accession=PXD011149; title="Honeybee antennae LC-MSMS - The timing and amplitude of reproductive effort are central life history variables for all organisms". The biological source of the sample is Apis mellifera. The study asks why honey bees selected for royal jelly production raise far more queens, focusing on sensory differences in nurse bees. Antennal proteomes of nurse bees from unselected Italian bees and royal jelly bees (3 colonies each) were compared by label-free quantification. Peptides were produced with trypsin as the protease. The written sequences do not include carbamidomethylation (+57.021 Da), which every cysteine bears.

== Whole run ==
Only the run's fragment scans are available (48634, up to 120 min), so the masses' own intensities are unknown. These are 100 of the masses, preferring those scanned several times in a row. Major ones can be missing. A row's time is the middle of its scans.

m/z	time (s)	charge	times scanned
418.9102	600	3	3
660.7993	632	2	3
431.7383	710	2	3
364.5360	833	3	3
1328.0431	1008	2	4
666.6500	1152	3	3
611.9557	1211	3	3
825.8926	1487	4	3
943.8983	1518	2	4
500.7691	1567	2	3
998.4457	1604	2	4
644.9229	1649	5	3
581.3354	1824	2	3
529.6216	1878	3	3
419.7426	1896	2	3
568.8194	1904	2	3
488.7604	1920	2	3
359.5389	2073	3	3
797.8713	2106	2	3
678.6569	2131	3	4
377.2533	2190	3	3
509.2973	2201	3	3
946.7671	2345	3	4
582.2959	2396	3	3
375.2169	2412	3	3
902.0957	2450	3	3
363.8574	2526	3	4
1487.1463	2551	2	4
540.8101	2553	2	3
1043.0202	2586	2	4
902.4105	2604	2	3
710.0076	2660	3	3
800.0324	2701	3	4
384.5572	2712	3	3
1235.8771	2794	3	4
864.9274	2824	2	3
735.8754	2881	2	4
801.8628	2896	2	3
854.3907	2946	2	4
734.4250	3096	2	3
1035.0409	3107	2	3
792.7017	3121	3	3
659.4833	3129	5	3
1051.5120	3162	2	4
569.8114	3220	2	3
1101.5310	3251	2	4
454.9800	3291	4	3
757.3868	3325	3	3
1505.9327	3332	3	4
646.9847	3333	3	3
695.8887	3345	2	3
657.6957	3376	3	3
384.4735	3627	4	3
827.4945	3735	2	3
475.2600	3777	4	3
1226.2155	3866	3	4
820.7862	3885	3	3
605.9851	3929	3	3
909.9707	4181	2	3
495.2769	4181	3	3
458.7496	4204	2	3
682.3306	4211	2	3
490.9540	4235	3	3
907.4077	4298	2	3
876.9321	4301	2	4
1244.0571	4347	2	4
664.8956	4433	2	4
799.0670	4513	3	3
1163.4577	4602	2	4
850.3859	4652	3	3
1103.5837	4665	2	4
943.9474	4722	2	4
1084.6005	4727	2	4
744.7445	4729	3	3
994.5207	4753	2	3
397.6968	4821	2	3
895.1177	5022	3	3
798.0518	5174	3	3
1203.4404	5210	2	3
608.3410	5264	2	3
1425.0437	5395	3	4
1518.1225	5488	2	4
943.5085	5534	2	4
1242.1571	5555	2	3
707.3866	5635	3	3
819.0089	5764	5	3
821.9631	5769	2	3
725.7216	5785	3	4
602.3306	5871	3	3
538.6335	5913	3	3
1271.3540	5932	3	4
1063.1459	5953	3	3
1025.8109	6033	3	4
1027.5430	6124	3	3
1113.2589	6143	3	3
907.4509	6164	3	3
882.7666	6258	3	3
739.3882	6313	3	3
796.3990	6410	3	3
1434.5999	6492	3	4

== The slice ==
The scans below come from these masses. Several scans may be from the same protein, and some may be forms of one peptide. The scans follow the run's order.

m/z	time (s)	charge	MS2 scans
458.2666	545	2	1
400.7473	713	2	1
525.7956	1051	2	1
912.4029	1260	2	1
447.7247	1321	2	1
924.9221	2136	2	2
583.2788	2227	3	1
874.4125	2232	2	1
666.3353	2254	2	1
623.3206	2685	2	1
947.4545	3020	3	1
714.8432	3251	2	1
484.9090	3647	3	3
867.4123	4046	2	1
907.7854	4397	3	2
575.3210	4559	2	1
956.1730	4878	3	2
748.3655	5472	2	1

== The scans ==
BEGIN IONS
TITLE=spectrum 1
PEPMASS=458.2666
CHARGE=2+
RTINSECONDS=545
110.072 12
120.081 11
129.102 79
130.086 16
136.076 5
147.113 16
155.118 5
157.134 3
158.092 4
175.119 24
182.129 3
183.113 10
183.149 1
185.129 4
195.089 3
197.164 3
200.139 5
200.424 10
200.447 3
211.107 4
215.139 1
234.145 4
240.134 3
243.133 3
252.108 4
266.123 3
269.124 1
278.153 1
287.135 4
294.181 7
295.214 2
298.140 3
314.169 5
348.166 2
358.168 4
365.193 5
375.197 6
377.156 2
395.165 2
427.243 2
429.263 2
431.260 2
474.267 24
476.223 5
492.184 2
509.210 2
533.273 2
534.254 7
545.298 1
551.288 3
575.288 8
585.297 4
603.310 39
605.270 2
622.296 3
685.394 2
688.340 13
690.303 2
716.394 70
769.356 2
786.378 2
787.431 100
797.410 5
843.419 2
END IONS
Fragment matches: 175.119 (y1 +R) | 375.197 (y3 +AE) | 474.267 (y4 +V) | 603.310 (y5 +E) | 716.394 (y6 +I) | 787.431 (y7 +A) | 200.139 (b2 +KA) | 158.092 (y1-NH3) | 287.135 (y2-NH3) | 358.168 (y3-NH3) | 585.297 (y5-H2O) | 182.129 (b2-H2O) | 183.113 (b2-NH3) | 295.214 (b3-H2O) | 157.134 (internal-AI-CO) | 185.129 (internal-AI) | 215.139 (internal-IE-CO) | 243.133 (internal-IE) | 314.169 (internal-AIE)
Rank 1: KAIEVAER
Match confidence: 0.98
Other possibilities: none in contention
Protein: alanine transaminase (409196, A0A7M7GL01)

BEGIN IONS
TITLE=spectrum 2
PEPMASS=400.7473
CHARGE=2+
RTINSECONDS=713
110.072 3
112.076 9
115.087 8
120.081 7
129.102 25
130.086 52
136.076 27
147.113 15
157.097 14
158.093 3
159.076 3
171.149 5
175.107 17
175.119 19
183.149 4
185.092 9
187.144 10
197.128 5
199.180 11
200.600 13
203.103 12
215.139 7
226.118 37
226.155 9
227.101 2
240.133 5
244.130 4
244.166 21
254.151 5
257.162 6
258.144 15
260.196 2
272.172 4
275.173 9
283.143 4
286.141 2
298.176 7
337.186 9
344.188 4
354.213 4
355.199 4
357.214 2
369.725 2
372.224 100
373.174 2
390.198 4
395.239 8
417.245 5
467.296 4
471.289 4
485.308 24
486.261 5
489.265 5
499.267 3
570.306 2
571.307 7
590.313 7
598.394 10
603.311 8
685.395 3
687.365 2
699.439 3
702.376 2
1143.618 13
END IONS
Fragment matches: 147.113 (y1 +K) | 275.173 (y2 +Q) | 372.224 (y3 +P) | 485.308 (y4 +L) | 598.394 (y5 +I) | 699.439 (y6 +T) | 203.103 (b2 +TT) | 129.102 (y1-H2O) | 130.086 (y1-NH3) | 257.162 (y2-H2O) | 258.144 (y2-NH3) | 354.213 (y3-H2O) | 355.199 (y3-NH3) | 467.296 (y4-H2O) | 185.092 (b2-H2O) | 298.176 (b3-H2O) | 175.107 (a2) | 187.144 (internal-TI-CO) | 197.128 (internal-TI-H2O) | 215.139 (internal-TI) | 226.118 (internal-PQ)
Rank 1: TTILPQK
Match confidence: 0.99
Other possibilities: none in contention
Protein: alanine transaminase (409196, A0A7M7GL01)

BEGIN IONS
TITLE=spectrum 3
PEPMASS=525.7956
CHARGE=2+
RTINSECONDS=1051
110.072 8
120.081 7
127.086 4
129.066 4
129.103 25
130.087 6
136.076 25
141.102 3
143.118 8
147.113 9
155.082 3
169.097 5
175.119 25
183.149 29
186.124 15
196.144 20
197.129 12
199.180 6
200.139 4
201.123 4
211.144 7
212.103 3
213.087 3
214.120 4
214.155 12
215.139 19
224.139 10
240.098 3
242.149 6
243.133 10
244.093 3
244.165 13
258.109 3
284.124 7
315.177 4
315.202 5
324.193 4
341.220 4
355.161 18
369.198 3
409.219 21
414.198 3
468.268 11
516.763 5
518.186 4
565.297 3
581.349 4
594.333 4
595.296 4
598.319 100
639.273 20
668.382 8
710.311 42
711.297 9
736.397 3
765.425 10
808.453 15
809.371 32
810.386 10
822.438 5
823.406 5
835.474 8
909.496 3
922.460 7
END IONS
Fragment matches: 147.113 (y1 +K) | 244.165 (y2 +P) | 315.202 (y3 +A) | 598.319 (y6 +PGE) | 808.453 (y8 +PI) | 243.133 (b2 +IE) | 129.103 (y1-H2O) | 130.087 (y1-NH3) | 215.139 (a2) | 240.098 (internal-GEA-H2O) | 258.109 (internal-GEA) | 284.124 (internal-PGE) | 355.161 (internal-PGEA) | 565.297 (internal-PIPGEA)
Rank 1: IEPIPGEAPK
Match confidence: 0.99
Other possibilities: none in contention
Protein: Eukaryotic translation initiation factor 5B (408556, A0A7M7GQQ5)
Likely also present: QLVADDYAR (2+), giving 175.119 (y1) | 242.149 (b2) | 341.220 (b3) | 409.219 (y3) | 639.273 (y5) | 710.311 (y6) | 922.460 (y8)

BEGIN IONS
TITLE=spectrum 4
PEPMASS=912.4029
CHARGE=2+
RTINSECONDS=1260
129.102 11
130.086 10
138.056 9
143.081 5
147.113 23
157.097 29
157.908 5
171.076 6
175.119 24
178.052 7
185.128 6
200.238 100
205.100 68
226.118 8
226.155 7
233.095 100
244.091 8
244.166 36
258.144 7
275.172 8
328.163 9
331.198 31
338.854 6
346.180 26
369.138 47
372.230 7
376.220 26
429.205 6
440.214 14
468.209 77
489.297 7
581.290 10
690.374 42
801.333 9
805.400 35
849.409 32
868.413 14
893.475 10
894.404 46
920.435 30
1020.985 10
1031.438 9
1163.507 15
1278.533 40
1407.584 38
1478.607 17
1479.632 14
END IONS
Fragment matches: 147.113 (y1 +K) | 275.172 (y2 +Q) | 376.220 (y3 +T) | 489.297 (y4 +L) | 690.374 (y7 +GGS) | 805.400 (y8 +D) | 920.435 (y9 +D) | 1163.507 (y11 +NE) | 1278.533 (y12 +D) | 1407.584 (y13 +E) | 1478.607 (y14 +A) | 233.095 (b2 +TM) | 346.180 (b3 +I) | 129.102 (y1-H2O) | 130.086 (y1-NH3) | 258.144 (y2-NH3) | 328.163 (b3-H2O) | 205.100 (a2) | 185.128 (internal-IA) | 244.091 (internal-NE)
Rank 1: TMIAEDNEDDGGSLTQK
Match confidence: 0.99
Other possibilities: none in contention
Protein: Kinesin-like protein (LOC411769, A0A7M7R836)

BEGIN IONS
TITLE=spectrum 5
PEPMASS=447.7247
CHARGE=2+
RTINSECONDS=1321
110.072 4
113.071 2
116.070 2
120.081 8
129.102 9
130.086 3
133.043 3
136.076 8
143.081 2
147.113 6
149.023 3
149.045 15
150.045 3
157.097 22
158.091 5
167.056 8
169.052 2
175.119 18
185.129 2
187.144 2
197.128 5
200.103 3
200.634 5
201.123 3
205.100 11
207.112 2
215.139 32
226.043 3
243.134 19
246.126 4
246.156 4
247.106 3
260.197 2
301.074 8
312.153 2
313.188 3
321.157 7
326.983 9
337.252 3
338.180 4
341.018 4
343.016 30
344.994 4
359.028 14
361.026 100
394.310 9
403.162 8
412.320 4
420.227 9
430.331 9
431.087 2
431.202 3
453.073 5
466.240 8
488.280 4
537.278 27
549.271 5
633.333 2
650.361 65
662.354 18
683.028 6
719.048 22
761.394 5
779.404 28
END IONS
Fragment matches: 147.113 (y1 +K) | 260.197 (y2 +L) | 420.227 (y3 +C) | 549.271 (y4 +E) | 662.354 (y5 +L) | 129.102 (y1-H2O) | 130.086 (y1-NH3) | 205.100 (a2) | 133.043 (imm C(cam))
Rank 1: TMLECLK
Match confidence: 0.90
Other possibilities: none in contention
Protein: alanine transaminase (409196, A0A7M7GL01)
Likely also present: LELAQYR (2+), giving 175.119 (y1) | 243.134 (b2) | 338.180 (y2) | 466.240 (y3) | 537.278 (y4) | 650.361 (y5) | 779.404 (y6)

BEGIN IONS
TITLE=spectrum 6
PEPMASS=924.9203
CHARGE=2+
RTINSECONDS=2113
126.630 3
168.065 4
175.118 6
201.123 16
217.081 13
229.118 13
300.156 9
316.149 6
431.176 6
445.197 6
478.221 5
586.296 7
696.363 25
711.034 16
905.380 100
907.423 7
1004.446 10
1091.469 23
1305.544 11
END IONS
Fragment matches: 478.221 (y4) | 905.380 (y8) | 1004.446 (y9 +V) | 1091.469 (y10 +S) | 229.118 (b2 +DI) | 316.149 (b3 +S) | 445.197 (b4 +E) | 201.123 (a2) | 217.081 (internal-SE) | 431.176 (internal-SEVD)
Rank 1: DISEVDVSVPSENDESK
Match confidence: 0.90
Other possibilities: none in contention
Protein: Eukaryotic translation initiation factor 5B (408556, A0A7M7GQQ5)

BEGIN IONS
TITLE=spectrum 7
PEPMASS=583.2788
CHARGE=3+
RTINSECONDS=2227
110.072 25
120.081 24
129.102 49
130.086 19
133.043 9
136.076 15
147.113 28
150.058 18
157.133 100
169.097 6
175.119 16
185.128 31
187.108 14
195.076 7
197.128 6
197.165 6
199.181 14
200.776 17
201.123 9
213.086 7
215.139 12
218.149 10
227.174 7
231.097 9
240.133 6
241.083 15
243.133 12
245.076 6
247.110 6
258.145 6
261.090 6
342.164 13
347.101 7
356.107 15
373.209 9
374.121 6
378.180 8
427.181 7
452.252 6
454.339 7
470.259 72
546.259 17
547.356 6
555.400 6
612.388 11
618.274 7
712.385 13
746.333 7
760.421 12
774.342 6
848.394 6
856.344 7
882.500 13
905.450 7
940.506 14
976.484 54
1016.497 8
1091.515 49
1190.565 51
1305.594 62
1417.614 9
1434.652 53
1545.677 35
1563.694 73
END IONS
Fragment matches: 147.113 (y1 +K) | 218.149 (y2 +A) | 378.180 (y3 +C) | 905.450 (y7) | 976.484 (y8 +A) | 1091.515 (y9 +D) | 546.259 (y9(2+)) | 1434.652 (y12 +EDV) | 1563.694 (y13 +E) | 185.128 (b2 +AL) | 129.102 (y1-H2O) | 130.086 (y1-NH3) | 201.123 (y2-NH3) | 1417.614 (y12-NH3) | 1545.677 (y13-H2O) | 157.133 (a2) | 215.139 (internal-LE-CO) | 243.133 (internal-LE) | 245.076 (internal-ED) | 356.107 (internal-EED-H2O) | 374.121 (internal-EED) | 133.043 (imm C(cam))
Rank 1: ALEEDVDALREECAK
Match confidence: 0.99
Other possibilities: none in contention
Protein: Kinesin-like protein (LOC411769, A0A7M7R836)

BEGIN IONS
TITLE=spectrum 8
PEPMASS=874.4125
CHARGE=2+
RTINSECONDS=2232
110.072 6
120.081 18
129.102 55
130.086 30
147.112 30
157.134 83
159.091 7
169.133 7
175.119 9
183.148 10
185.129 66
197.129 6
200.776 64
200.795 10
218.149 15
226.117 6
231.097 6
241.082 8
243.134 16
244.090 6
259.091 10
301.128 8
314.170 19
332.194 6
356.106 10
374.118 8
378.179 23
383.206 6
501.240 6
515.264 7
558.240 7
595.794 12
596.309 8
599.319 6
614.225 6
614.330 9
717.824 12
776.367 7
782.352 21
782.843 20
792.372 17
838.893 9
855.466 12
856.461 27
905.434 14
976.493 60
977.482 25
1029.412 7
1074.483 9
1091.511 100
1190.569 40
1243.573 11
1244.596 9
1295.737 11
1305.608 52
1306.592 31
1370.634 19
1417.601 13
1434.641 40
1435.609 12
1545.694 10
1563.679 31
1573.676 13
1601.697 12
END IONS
Same neutral mass as scan 7, in a different charge state and at about the same time. Shared peaks include that scan's y1, y2, y3, y7, y8, y9, y12 and y13.
Fragment matches: 147.112 (y1 +K) | 218.149 (y2 +A) | 378.179 (y3 +C) | 792.372 (y6 +REE) | 905.434 (y7 +L) | 976.493 (y8 +A) | 1091.511 (y9 +D) | 1190.569 (y10 +V) | 595.794 (y10(2+)) | 1305.608 (y11 +D) | 1434.641 (y12 +E) | 717.824 (y12(2+)) | 1563.679 (y13 +E) | 782.352 (y13(2+)) | 838.893 (y14(2+) +L) | 185.129 (b2 +AL) | 314.170 (b3 +E) | 558.240 (b5 +ED) | 1370.634 (b12) | 1601.697 (b14 +CA) | 129.102 (y1-H2O) | 130.086 (y1-NH3) | 1074.483 (y9-NH3) | 1417.601 (y12-NH3) | 1545.694 (y13-H2O) | 157.134 (a2) | 231.097 (internal-EE-CO) | 241.082 (internal-EE-H2O) | 243.134 (internal-LE) | 259.091 (internal-EE) | 356.106 (internal-EED-H2O) | 374.118 (internal-EED)
Rank 1: ALEEDVDALREECAK
Match confidence: 0.99
Other possibilities: none in contention
Protein: Kinesin-like protein (LOC411769, A0A7M7R836)

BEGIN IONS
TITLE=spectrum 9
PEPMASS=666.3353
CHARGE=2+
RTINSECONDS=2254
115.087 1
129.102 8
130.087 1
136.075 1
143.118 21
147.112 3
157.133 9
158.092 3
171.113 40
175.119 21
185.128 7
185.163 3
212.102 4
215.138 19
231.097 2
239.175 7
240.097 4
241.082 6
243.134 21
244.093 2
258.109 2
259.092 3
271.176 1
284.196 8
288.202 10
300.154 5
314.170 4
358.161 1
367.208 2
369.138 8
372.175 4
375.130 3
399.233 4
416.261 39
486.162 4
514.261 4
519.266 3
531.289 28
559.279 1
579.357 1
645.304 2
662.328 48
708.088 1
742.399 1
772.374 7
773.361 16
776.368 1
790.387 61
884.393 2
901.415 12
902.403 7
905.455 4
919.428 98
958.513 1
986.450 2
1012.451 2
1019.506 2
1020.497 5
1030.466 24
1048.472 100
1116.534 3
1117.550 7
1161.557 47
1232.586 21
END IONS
Fragment matches: 175.119 (y1 +R) | 288.202 (y2 +L) | 416.261 (y3 +Q) | 531.289 (y4 +D) | 662.328 (y5 +M) | 790.387 (y6 +Q) | 919.428 (y7 +E) | 1048.472 (y8 +E) | 1161.557 (y9 +L) | 1232.586 (y10 +A) | 171.113 (b2 +VA) | 284.196 (b3 +L) | 158.092 (y1-NH3) | 271.176 (y2-NH3) | 399.233 (y3-NH3) | 514.261 (y4-NH3) | 645.304 (y5-NH3) | 772.374 (y6-H2O) | 773.361 (y6-NH3) | 901.415 (y7-H2O) | 902.403 (y7-NH3) | 1030.466 (y8-H2O) | 143.118 (a2) | 157.133 (internal-AL-CO) | 185.128 (internal-AL) | 215.138 (internal-LE-CO) | 231.097 (internal-EE-CO) | 240.097 (internal-EQ-H2O) | 241.082 (internal-EE-H2O) | 243.134 (internal-LE) | 244.093 (internal-DQ) | 258.109 (internal-EQ) | 259.092 (internal-EE) | 314.170 (internal-ALE) | 372.175 (internal-LEE) | 375.130 (internal-QMD)
Rank 1: VALEEQMDQLR
Match confidence: 0.99
Other possibilities: none in contention
Protein: Kinesin-like protein (LOC411769, A0A7M7R836)

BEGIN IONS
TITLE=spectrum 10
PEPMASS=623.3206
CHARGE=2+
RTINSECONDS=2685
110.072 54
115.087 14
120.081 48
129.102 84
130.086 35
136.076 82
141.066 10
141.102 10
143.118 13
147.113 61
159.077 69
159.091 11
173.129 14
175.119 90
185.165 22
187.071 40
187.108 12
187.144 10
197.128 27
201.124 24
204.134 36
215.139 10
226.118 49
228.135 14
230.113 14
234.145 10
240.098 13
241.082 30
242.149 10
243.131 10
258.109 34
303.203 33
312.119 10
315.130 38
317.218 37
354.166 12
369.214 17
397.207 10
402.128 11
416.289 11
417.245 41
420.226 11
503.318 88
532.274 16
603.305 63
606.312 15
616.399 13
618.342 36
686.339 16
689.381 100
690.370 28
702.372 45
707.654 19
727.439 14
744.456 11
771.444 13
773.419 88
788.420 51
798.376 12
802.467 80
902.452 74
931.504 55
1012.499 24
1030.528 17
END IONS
Fragment matches: 147.113 (y1 +K) | 303.203 (y3 +GV) | 416.289 (y4 +L) | 503.318 (y5 +S) | 618.342 (y6 +D) | 689.381 (y7 +A) | 802.467 (y8 +L) | 931.504 (y9 +E) | 187.071 (b2 +DA) | 315.130 (b3 +Q) | 129.102 (y1-H2O) | 130.086 (y1-NH3) | 159.077 (a2)
Rank 1: DAQELADSLGVK
Match confidence: 0.99
Other possibilities: none in contention
Protein: Eukaryotic translation initiation factor 5B (408556, A0A7M7GQQ5)

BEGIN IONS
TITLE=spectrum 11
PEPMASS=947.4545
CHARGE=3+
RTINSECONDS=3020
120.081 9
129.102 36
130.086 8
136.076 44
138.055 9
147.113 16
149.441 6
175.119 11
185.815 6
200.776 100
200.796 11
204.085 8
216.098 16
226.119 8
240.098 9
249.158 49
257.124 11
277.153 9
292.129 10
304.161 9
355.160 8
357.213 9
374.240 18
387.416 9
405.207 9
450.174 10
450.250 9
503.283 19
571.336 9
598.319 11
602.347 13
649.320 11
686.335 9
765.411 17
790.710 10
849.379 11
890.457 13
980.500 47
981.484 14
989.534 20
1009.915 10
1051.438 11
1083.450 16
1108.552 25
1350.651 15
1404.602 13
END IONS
Fragment matches: 147.113 (y1 +K) | 374.240 (y3 +NL) | 503.283 (y4 +E) | 602.347 (y5 +V) | 765.411 (y6 +Y) | 980.500 (y8 +SQ) | 1108.552 (y9 +Q) | 1350.651 (y11 +NQ) | 277.153 (b2 +LY) | 405.207 (b3 +Q) | 129.102 (y1-H2O) | 130.086 (y1-NH3) | 357.213 (y3-NH3) | 249.158 (a2) | 136.076 (imm Y)
Rank 1: LYQQLDDKDEEINQQSQYVENLK
Match confidence: 0.90
Other possibilities: none in contention
Protein: Kinesin-like protein (LOC411769, A0A7M7R836)

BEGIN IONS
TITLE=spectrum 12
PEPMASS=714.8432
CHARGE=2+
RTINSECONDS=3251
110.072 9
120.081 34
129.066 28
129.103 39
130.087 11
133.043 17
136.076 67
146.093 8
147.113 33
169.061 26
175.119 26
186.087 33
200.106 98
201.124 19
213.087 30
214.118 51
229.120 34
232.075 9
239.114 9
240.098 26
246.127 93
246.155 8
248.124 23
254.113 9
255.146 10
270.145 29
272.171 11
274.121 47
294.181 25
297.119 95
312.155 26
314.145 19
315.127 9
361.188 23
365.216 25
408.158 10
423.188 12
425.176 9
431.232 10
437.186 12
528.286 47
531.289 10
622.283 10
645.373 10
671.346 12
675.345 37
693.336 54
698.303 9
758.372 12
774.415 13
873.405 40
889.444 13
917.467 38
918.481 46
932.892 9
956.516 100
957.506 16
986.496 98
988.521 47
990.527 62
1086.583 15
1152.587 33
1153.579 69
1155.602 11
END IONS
Fragment matches: 147.113 (y1 +K) | 294.181 (y2 +F) | 365.216 (y3 +A) | 528.286 (y4 +Y) | 675.345 (y5 +F) | 774.415 (y6 +V) | 889.444 (y7 +D) | 986.496 (y8 +P) | 315.127 (b3 +EGQ) | 129.103 (y1-H2O) | 130.087 (y1-NH3) | 169.061 (b2-H2O) | 297.119 (b3-H2O) | 425.176 (b4-H2O) | 312.155 (internal-PDV) | 314.145 (internal-GQQ) | 622.283 (internal-PDVFY) | 120.081 (imm F) | 136.076 (imm Y)
Rank 1: EGQQPDVFYAFK
Match confidence: 0.99
Other possibilities: none in contention
Protein: alanine transaminase (409196, A0A7M7GL01)

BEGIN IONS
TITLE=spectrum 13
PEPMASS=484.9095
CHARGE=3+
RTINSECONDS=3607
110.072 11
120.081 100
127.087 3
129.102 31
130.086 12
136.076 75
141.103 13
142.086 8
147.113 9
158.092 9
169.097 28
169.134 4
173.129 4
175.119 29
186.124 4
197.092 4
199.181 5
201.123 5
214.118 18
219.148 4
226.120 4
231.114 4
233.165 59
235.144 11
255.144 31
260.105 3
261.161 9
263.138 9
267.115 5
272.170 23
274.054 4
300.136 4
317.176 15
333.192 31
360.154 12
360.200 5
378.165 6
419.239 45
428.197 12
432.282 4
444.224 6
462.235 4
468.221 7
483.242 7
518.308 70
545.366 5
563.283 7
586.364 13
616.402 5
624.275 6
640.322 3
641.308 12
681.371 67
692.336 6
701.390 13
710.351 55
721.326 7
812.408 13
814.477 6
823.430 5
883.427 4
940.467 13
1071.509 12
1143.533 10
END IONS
Fragment matches: 175.119 (y1 +R) | 272.170 (y2 +P) | 419.239 (y3 +F) | 518.308 (y4 +V) | 681.371 (y5 +Y) | 812.408 (y6 +M) | 940.467 (y8 +GA) | 1071.509 (y9 +M) | 214.118 (b2 +VN) | 641.308 (b7) | 158.092 (y1-NH3) | 255.144 (y2-NH3) | 197.092 (b2-NH3) | 624.275 (b7-NH3) | 186.124 (a2) | 141.103 (internal-PA-CO) | 169.097 (internal-PA) | 235.144 (internal-YV-CO) | 260.105 (internal-AMG) | 263.138 (internal-YV) | 300.136 (internal-PAM) | 428.197 (internal-PAMGA) | 120.081 (imm F) | 136.076 (imm Y)
Rank 1: VNPAMGAMYVFPR
Match confidence: 0.99
Other possibilities: none in contention
Protein: alanine transaminase (409196, A0A7M7GL01)
Likely also present: FIFTEWK (2+), giving 147.113 (y1) | 261.161 (b2) | 333.192 (y2) | 462.235 (y3) | 563.283 (y4) | 710.351 (y5) | 823.430 (y6)

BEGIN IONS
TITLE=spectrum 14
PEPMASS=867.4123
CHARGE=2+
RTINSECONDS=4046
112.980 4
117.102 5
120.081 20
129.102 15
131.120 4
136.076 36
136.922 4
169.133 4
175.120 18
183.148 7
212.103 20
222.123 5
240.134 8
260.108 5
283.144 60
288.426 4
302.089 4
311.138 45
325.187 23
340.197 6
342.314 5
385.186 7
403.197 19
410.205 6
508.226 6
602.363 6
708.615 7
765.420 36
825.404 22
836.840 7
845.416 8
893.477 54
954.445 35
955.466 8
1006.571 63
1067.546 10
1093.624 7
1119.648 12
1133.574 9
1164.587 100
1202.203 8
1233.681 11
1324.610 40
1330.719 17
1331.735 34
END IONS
Fragment matches: 175.120 (y1 +R) | 825.404 (y7) | 954.445 (y8 +E) | 1067.546 (y9 +I) | 1164.587 (y10 +P) | 1324.610 (y11 +C) | 311.138 (b2 +YF) | 410.205 (b3 +V) | 283.144 (a2) | 260.108 (internal-VC) | 120.081 (imm F) | 136.076 (imm Y)
Rank 1: YFVCPIEYSETLGR
Match confidence: 0.99
Other possibilities: none in contention
Protein: Phosphatidate cytidylyltransferase (LOC551231, A0A7M7MPS6)

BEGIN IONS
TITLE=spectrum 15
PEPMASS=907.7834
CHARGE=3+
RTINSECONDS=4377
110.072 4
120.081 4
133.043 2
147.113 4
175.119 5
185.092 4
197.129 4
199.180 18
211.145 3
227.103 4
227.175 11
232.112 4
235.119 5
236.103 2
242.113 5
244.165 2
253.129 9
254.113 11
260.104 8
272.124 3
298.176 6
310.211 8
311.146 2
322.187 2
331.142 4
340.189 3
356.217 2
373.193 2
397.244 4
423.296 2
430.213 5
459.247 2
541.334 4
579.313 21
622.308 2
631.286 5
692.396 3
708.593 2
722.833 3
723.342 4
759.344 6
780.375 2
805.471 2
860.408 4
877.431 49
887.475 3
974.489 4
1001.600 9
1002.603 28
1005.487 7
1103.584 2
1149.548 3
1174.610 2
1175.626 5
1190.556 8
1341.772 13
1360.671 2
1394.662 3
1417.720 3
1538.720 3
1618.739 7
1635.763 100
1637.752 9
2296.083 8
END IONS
Fragment matches: 175.119 (y1 +R) | 322.187 (y2 +F) | 459.247 (y3 +H) | 622.308 (y4 +Y) | 780.375 (y6 +GT) | 877.431 (y7 +P) | 1005.487 (y8 +Q) | 1394.662 (y12) | 1538.720 (y14 +GS) | 1635.763 (y15 +P) | 227.175 (b2 +LL) | 356.217 (b3 +E) | 860.408 (y7-NH3) | 430.213 (y7-H2O(2+)) | 1618.739 (y15-NH3) | 199.180 (a2) | 211.145 (internal-IP) | 232.112 (internal-CV-CO) | 242.113 (internal-PGS) | 260.104 (internal-CV) | 310.211 (internal-VIP) | 331.142 (internal-GIC) | 373.193 (internal-ICV) | 110.072 (imm H) | 120.081 (imm F) | 133.043 (imm C(cam))
Rank 1: LLESTGICVIPGSGFGQQPGTYHFR
Match confidence: 0.99
Other possibilities: none in contention
Protein: alanine transaminase (409196, A0A7M7GL01)
Likely also present: ISPSSPELPVLIPTAYK (2+), giving 147.113 (y1) | 298.176 (b3) | 579.313 (y5) | 692.396 (y6) | 1001.600 (y9)

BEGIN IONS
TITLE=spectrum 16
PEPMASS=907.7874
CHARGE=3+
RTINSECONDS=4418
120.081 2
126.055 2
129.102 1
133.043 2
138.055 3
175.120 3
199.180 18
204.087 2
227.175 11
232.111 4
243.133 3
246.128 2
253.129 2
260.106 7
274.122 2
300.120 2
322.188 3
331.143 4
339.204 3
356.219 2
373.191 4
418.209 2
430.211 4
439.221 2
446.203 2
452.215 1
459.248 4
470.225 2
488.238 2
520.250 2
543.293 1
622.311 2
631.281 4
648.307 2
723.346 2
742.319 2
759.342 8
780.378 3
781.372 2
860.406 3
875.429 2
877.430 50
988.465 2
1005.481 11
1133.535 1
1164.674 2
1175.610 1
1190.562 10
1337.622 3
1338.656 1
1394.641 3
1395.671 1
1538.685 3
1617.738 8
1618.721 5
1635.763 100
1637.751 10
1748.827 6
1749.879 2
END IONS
The same precursor as scan 15. Shared peaks include that scan's y2, y3, y4, y6, y7, y8, y12 and y15.
Fragment matches: 175.120 (y1 +R) | 322.188 (y2 +F) | 459.248 (y3 +H) | 622.311 (y4 +Y) | 723.346 (y5 +T) | 780.378 (y6 +G) | 877.430 (y7 +P) | 439.221 (y7(2+)) | 1005.481 (y8 +Q) | 1133.535 (y9 +Q) | 1190.562 (y10 +G) | 1337.622 (y11 +F) | 1394.641 (y12 +G) | 1538.685 (y14 +GS) | 1635.763 (y15 +P) | 1748.827 (y16 +I) | 227.175 (b2 +LL) | 356.219 (b3 +E) | 860.406 (y7-NH3) | 430.211 (y7-H2O(2+)) | 988.465 (y8-NH3) | 1617.738 (y15-H2O) | 1618.721 (y15-NH3) | 199.180 (a2) | 232.111 (internal-CV-CO) | 243.133 (internal-LE) | 246.128 (internal-IC-CO) | 260.106 (internal-CV) | 274.122 (internal-IC) | 331.143 (internal-GIC) | 373.191 (internal-ICV) | 446.203 (internal-PGSGF) | 120.081 (imm F) | 133.043 (imm C(cam))
Rank 1: LLESTGICVIPGSGFGQQPGTYHFR
Match confidence: 0.99
Other possibilities: none in contention
Protein: alanine transaminase (409196, A0A7M7GL01)

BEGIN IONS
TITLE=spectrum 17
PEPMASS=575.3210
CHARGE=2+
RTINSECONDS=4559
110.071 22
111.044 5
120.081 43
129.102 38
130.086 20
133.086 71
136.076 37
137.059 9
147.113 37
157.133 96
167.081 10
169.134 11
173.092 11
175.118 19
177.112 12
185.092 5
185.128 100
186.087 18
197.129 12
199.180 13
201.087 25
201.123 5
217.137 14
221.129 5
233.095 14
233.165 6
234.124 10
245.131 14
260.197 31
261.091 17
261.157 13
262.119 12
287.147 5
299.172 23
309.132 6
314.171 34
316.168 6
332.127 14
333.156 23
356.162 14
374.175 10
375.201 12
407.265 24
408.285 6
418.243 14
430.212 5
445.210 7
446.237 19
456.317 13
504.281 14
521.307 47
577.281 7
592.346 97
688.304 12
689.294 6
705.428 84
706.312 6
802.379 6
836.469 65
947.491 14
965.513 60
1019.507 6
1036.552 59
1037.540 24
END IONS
Fragment matches: 147.113 (y1 +K) | 260.197 (y2 +L) | 407.265 (y3 +F) | 521.307 (y4 +N) | 592.346 (y5 +A) | 705.428 (y6 +L) | 836.469 (y7 +M) | 965.513 (y8 +E) | 1036.552 (y9 +A) | 185.128 (b2 +IA) | 314.171 (b3 +E) | 445.210 (b4 +M) | 129.102 (y1-H2O) | 130.086 (y1-NH3) | 504.281 (y4-NH3) | 157.133 (a2) | 173.092 (internal-AE-CO) | 186.087 (internal-AN) | 201.087 (internal-AE) | 217.137 (internal-ML-CO) | 233.095 (internal-EM-CO) | 233.165 (internal-FL-CO) | 234.124 (internal-NF-CO) | 245.131 (internal-ML) | 261.091 (internal-EM) | 261.157 (internal-FL) | 262.119 (internal-NF) | 299.172 (internal-LAN) | 316.168 (internal-MLA) | 332.127 (internal-AEM) | 333.156 (internal-ANF) | 356.162 (internal-EML-H2O) | 374.175 (internal-EML) | 375.201 (internal-NFL) | 430.212 (internal-MLAN) | 446.237 (internal-LANF) | 120.081 (imm F)
Rank 1: IAEMLANFLK
Match confidence: 0.99
Other possibilities: none in contention
Protein: Kinesin-like protein (LOC411769, A0A7M7R836)

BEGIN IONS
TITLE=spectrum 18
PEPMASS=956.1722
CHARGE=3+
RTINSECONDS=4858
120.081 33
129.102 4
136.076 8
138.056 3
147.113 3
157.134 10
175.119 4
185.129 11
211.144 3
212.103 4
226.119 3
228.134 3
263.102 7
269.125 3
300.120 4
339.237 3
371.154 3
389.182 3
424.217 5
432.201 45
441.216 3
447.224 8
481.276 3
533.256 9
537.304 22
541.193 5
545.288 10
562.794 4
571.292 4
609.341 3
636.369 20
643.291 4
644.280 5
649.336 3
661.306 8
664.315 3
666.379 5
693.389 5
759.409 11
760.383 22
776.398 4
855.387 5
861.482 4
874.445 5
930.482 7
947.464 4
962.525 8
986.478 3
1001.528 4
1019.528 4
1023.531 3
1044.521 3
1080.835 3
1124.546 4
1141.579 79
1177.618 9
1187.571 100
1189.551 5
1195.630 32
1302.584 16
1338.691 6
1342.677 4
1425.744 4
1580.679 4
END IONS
Fragment matches: 147.113 (y1 +K) | 533.256 (y5) | 661.306 (y6 +Q) | 760.383 (y7 +V) | 930.482 (y9 +GI) | 1044.521 (y10 +N) | 1141.579 (y11 +P) | 571.292 (y11(2+)) | 1425.744 (y14 +GNL) | 339.237 (b3 +KPL) | 666.379 (b6 +PTE) | 1023.531 (b9 +PPY) | 562.794 (b10(2+) +T) | 1195.630 (b11 +A) | 1342.677 (b12 +F) | 129.102 (y1-H2O) | 643.291 (y6-H2O) | 644.280 (y6-NH3) | 1124.546 (y11-NH3) | 1177.618 (b11-H2O) | 269.125 (internal-PNG) | 481.276 (internal-PNGIV) | 120.081 (imm F) | 136.076 (imm Y)
Rank 1: KPLPTEPPYTAFVGNLPNGIVQGDVDK
Match confidence: 0.99
Other possibilities: none in contention
Protein: Eukaryotic translation initiation factor 4H (409379, A0A7M7R619)

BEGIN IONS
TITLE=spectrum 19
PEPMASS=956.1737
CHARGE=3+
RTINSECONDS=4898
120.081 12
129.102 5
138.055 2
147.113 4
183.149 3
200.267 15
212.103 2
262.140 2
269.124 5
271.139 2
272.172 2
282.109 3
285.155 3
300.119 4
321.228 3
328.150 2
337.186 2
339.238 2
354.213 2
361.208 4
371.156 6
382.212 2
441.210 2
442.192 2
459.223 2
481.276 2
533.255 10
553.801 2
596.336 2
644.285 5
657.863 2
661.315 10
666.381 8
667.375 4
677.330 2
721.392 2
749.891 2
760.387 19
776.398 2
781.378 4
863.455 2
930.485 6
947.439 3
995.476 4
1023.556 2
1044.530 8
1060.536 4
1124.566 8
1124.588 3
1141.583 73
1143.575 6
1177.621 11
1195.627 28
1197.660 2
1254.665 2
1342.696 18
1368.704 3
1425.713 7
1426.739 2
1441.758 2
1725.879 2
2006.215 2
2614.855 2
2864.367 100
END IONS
The same precursor as scan 18. Shared peaks include scan 18's y1, y5, y6, y7, y9, y10, y11 and y14.
Fragment matches: 147.113 (y1 +K) | 262.140 (y2 +D) | 361.208 (y3 +V) | 533.255 (y5 +GD) | 661.315 (y6 +Q) | 760.387 (y7 +V) | 930.485 (y9 +GI) | 1044.530 (y10 +N) | 1141.583 (y11 +P) | 1254.665 (y12 +L) | 1368.704 (y13 +N) | 1425.713 (y14 +G) | 339.238 (b3 +KPL) | 666.381 (b6 +PTE) | 1023.556 (b9 +PPY) | 1124.588 (b10 +T) | 1195.627 (b11 +A) | 1342.696 (b12 +F) | 1441.758 (b13 +V) | 721.392 (b13(2+)) | 749.891 (b14(2+) +G) | 863.455 (b16(2+) +NL) | 129.102 (y1-H2O) | 644.285 (y6-NH3) | 1124.566 (y11-NH3) | 1725.879 (y17-NH3) | 321.228 (b3-H2O) | 553.801 (b10-H2O(2+)) | 1177.621 (b11-H2O) | 212.103 (internal-PN) | 269.124 (internal-PNG) | 271.139 (internal-VGN) | 285.155 (internal-GNL) | 328.150 (internal-PTE) | 459.223 (internal-PPYT) | 481.276 (internal-PNGIV) | 677.330 (internal-PPYTAF) | 120.081 (imm F)
Rank 1: KPLPTEPPYTAFVGNLPNGIVQGDVDK
Match confidence: 0.99
Other possibilities: none in contention
Protein: Eukaryotic translation initiation factor 4H (409379, A0A7M7R619)

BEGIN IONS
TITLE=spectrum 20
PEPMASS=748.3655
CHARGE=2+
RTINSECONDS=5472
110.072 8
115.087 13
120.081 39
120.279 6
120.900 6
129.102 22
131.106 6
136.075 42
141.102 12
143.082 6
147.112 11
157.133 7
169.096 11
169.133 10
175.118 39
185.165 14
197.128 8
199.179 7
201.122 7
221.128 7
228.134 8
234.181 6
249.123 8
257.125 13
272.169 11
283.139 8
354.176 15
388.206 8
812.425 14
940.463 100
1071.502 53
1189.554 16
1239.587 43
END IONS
Relative to scan 13, the neutral mass is about 43.01 Da heavier. The peaks in common include that scan's y1, y2, y6, y8 and y9. Moved by the same mass: that scan's b2 to 257.125.
Fragment matches: 175.118 (y1 +R) | 272.169 (y2 +P) | 812.425 (y6) | 940.463 (y8 +GA) | 1071.502 (y9 +M) | 1239.587 (y11 +PA) | 143.082 (b1 +(carb)-V) | 257.125 (b2 +N) | 354.176 (b3 +P) | 115.087 (a1) | 141.102 (internal-PA-CO) | 169.096 (internal-PA) | 283.139 (internal-NPA) | 120.081 (imm F) | 136.075 (imm Y)
Rank 1: (carb)-VNPAMGAMYVFPR
Match confidence: 0.85
Other possibilities: none in contention
Protein: alanine transaminase (409196, A0A7M7GL01)

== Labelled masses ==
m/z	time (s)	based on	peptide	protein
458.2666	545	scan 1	KAIEVAER	alanine transaminase (A0A7M7GL01)
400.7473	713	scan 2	TTILPQK	alanine transaminase (A0A7M7GL01)
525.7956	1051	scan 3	IEPIPGEAPK	Eukaryotic translation initiation factor 5B (A0A7M7GQQ5)
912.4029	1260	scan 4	TMIAEDNEDDGGSLTQK	Kinesin-like protein (A0A7M7R836)
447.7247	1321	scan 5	TMLECLK	alanine transaminase (A0A7M7GL01)
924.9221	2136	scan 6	DISEVDVSVPSENDESK	Eukaryotic translation initiation factor 5B (A0A7M7GQQ5)
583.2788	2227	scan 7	ALEEDVDALREECAK	Kinesin-like protein (A0A7M7R836)
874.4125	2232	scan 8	ALEEDVDALREECAK	Kinesin-like protein (A0A7M7R836)
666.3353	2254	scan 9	VALEEQMDQLR	Kinesin-like protein (A0A7M7R836)
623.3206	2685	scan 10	DAQELADSLGVK	Eukaryotic translation initiation factor 5B (A0A7M7GQQ5)
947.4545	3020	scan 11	LYQQLDDKDEEINQQSQYVENLK	Kinesin-like protein (A0A7M7R836)
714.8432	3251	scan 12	EGQQPDVFYAFK	alanine transaminase (A0A7M7GL01)
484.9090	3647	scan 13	VNPAMGAMYVFPR	alanine transaminase (A0A7M7GL01)
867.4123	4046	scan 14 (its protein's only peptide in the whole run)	YFVCPIEYSETLGR	Phosphatidate cytidylyltransferase (A0A7M7MPS6) (rests on one peptide)
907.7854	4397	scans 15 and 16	LLESTGICVIPGSGFGQQPGTYHFR	alanine transaminase (A0A7M7GL01)
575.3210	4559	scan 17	IAEMLANFLK	Kinesin-like protein (A0A7M7R836)
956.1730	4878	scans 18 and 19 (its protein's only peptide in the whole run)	KPLPTEPPYTAFVGNLPNGIVQGDVDK	Eukaryotic translation initiation factor 4H (A0A7M7R619) (rests on one peptide)
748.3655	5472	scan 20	(carb)-VNPAMGAMYVFPR	alanine transaminase (A0A7M7GL01)

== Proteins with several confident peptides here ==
- Scans 1, 2, 5, 12, 13, 15, 16 and 20: 6 peptides of alanine transaminase (409196, A0A7M7GL01). These scans cover residues 452-464, 470-521 and 526-532 of its 543 residues.
- Scans 3, 6 and 10: 3 peptides of Eukaryotic translation initiation factor 5B (408556, A0A7M7GQQ5). These scans cover residues 157-173, 874-885 and 991-1000 of its 1050 residues.
- Scans 4, 7, 8, 9, 11 and 17: 5 peptides of Kinesin-like protein (LOC411769, A0A7M7R836). These scans cover residues 445-467, 568-577, 679-693, 720-730 and 835-851 of its 988 residues.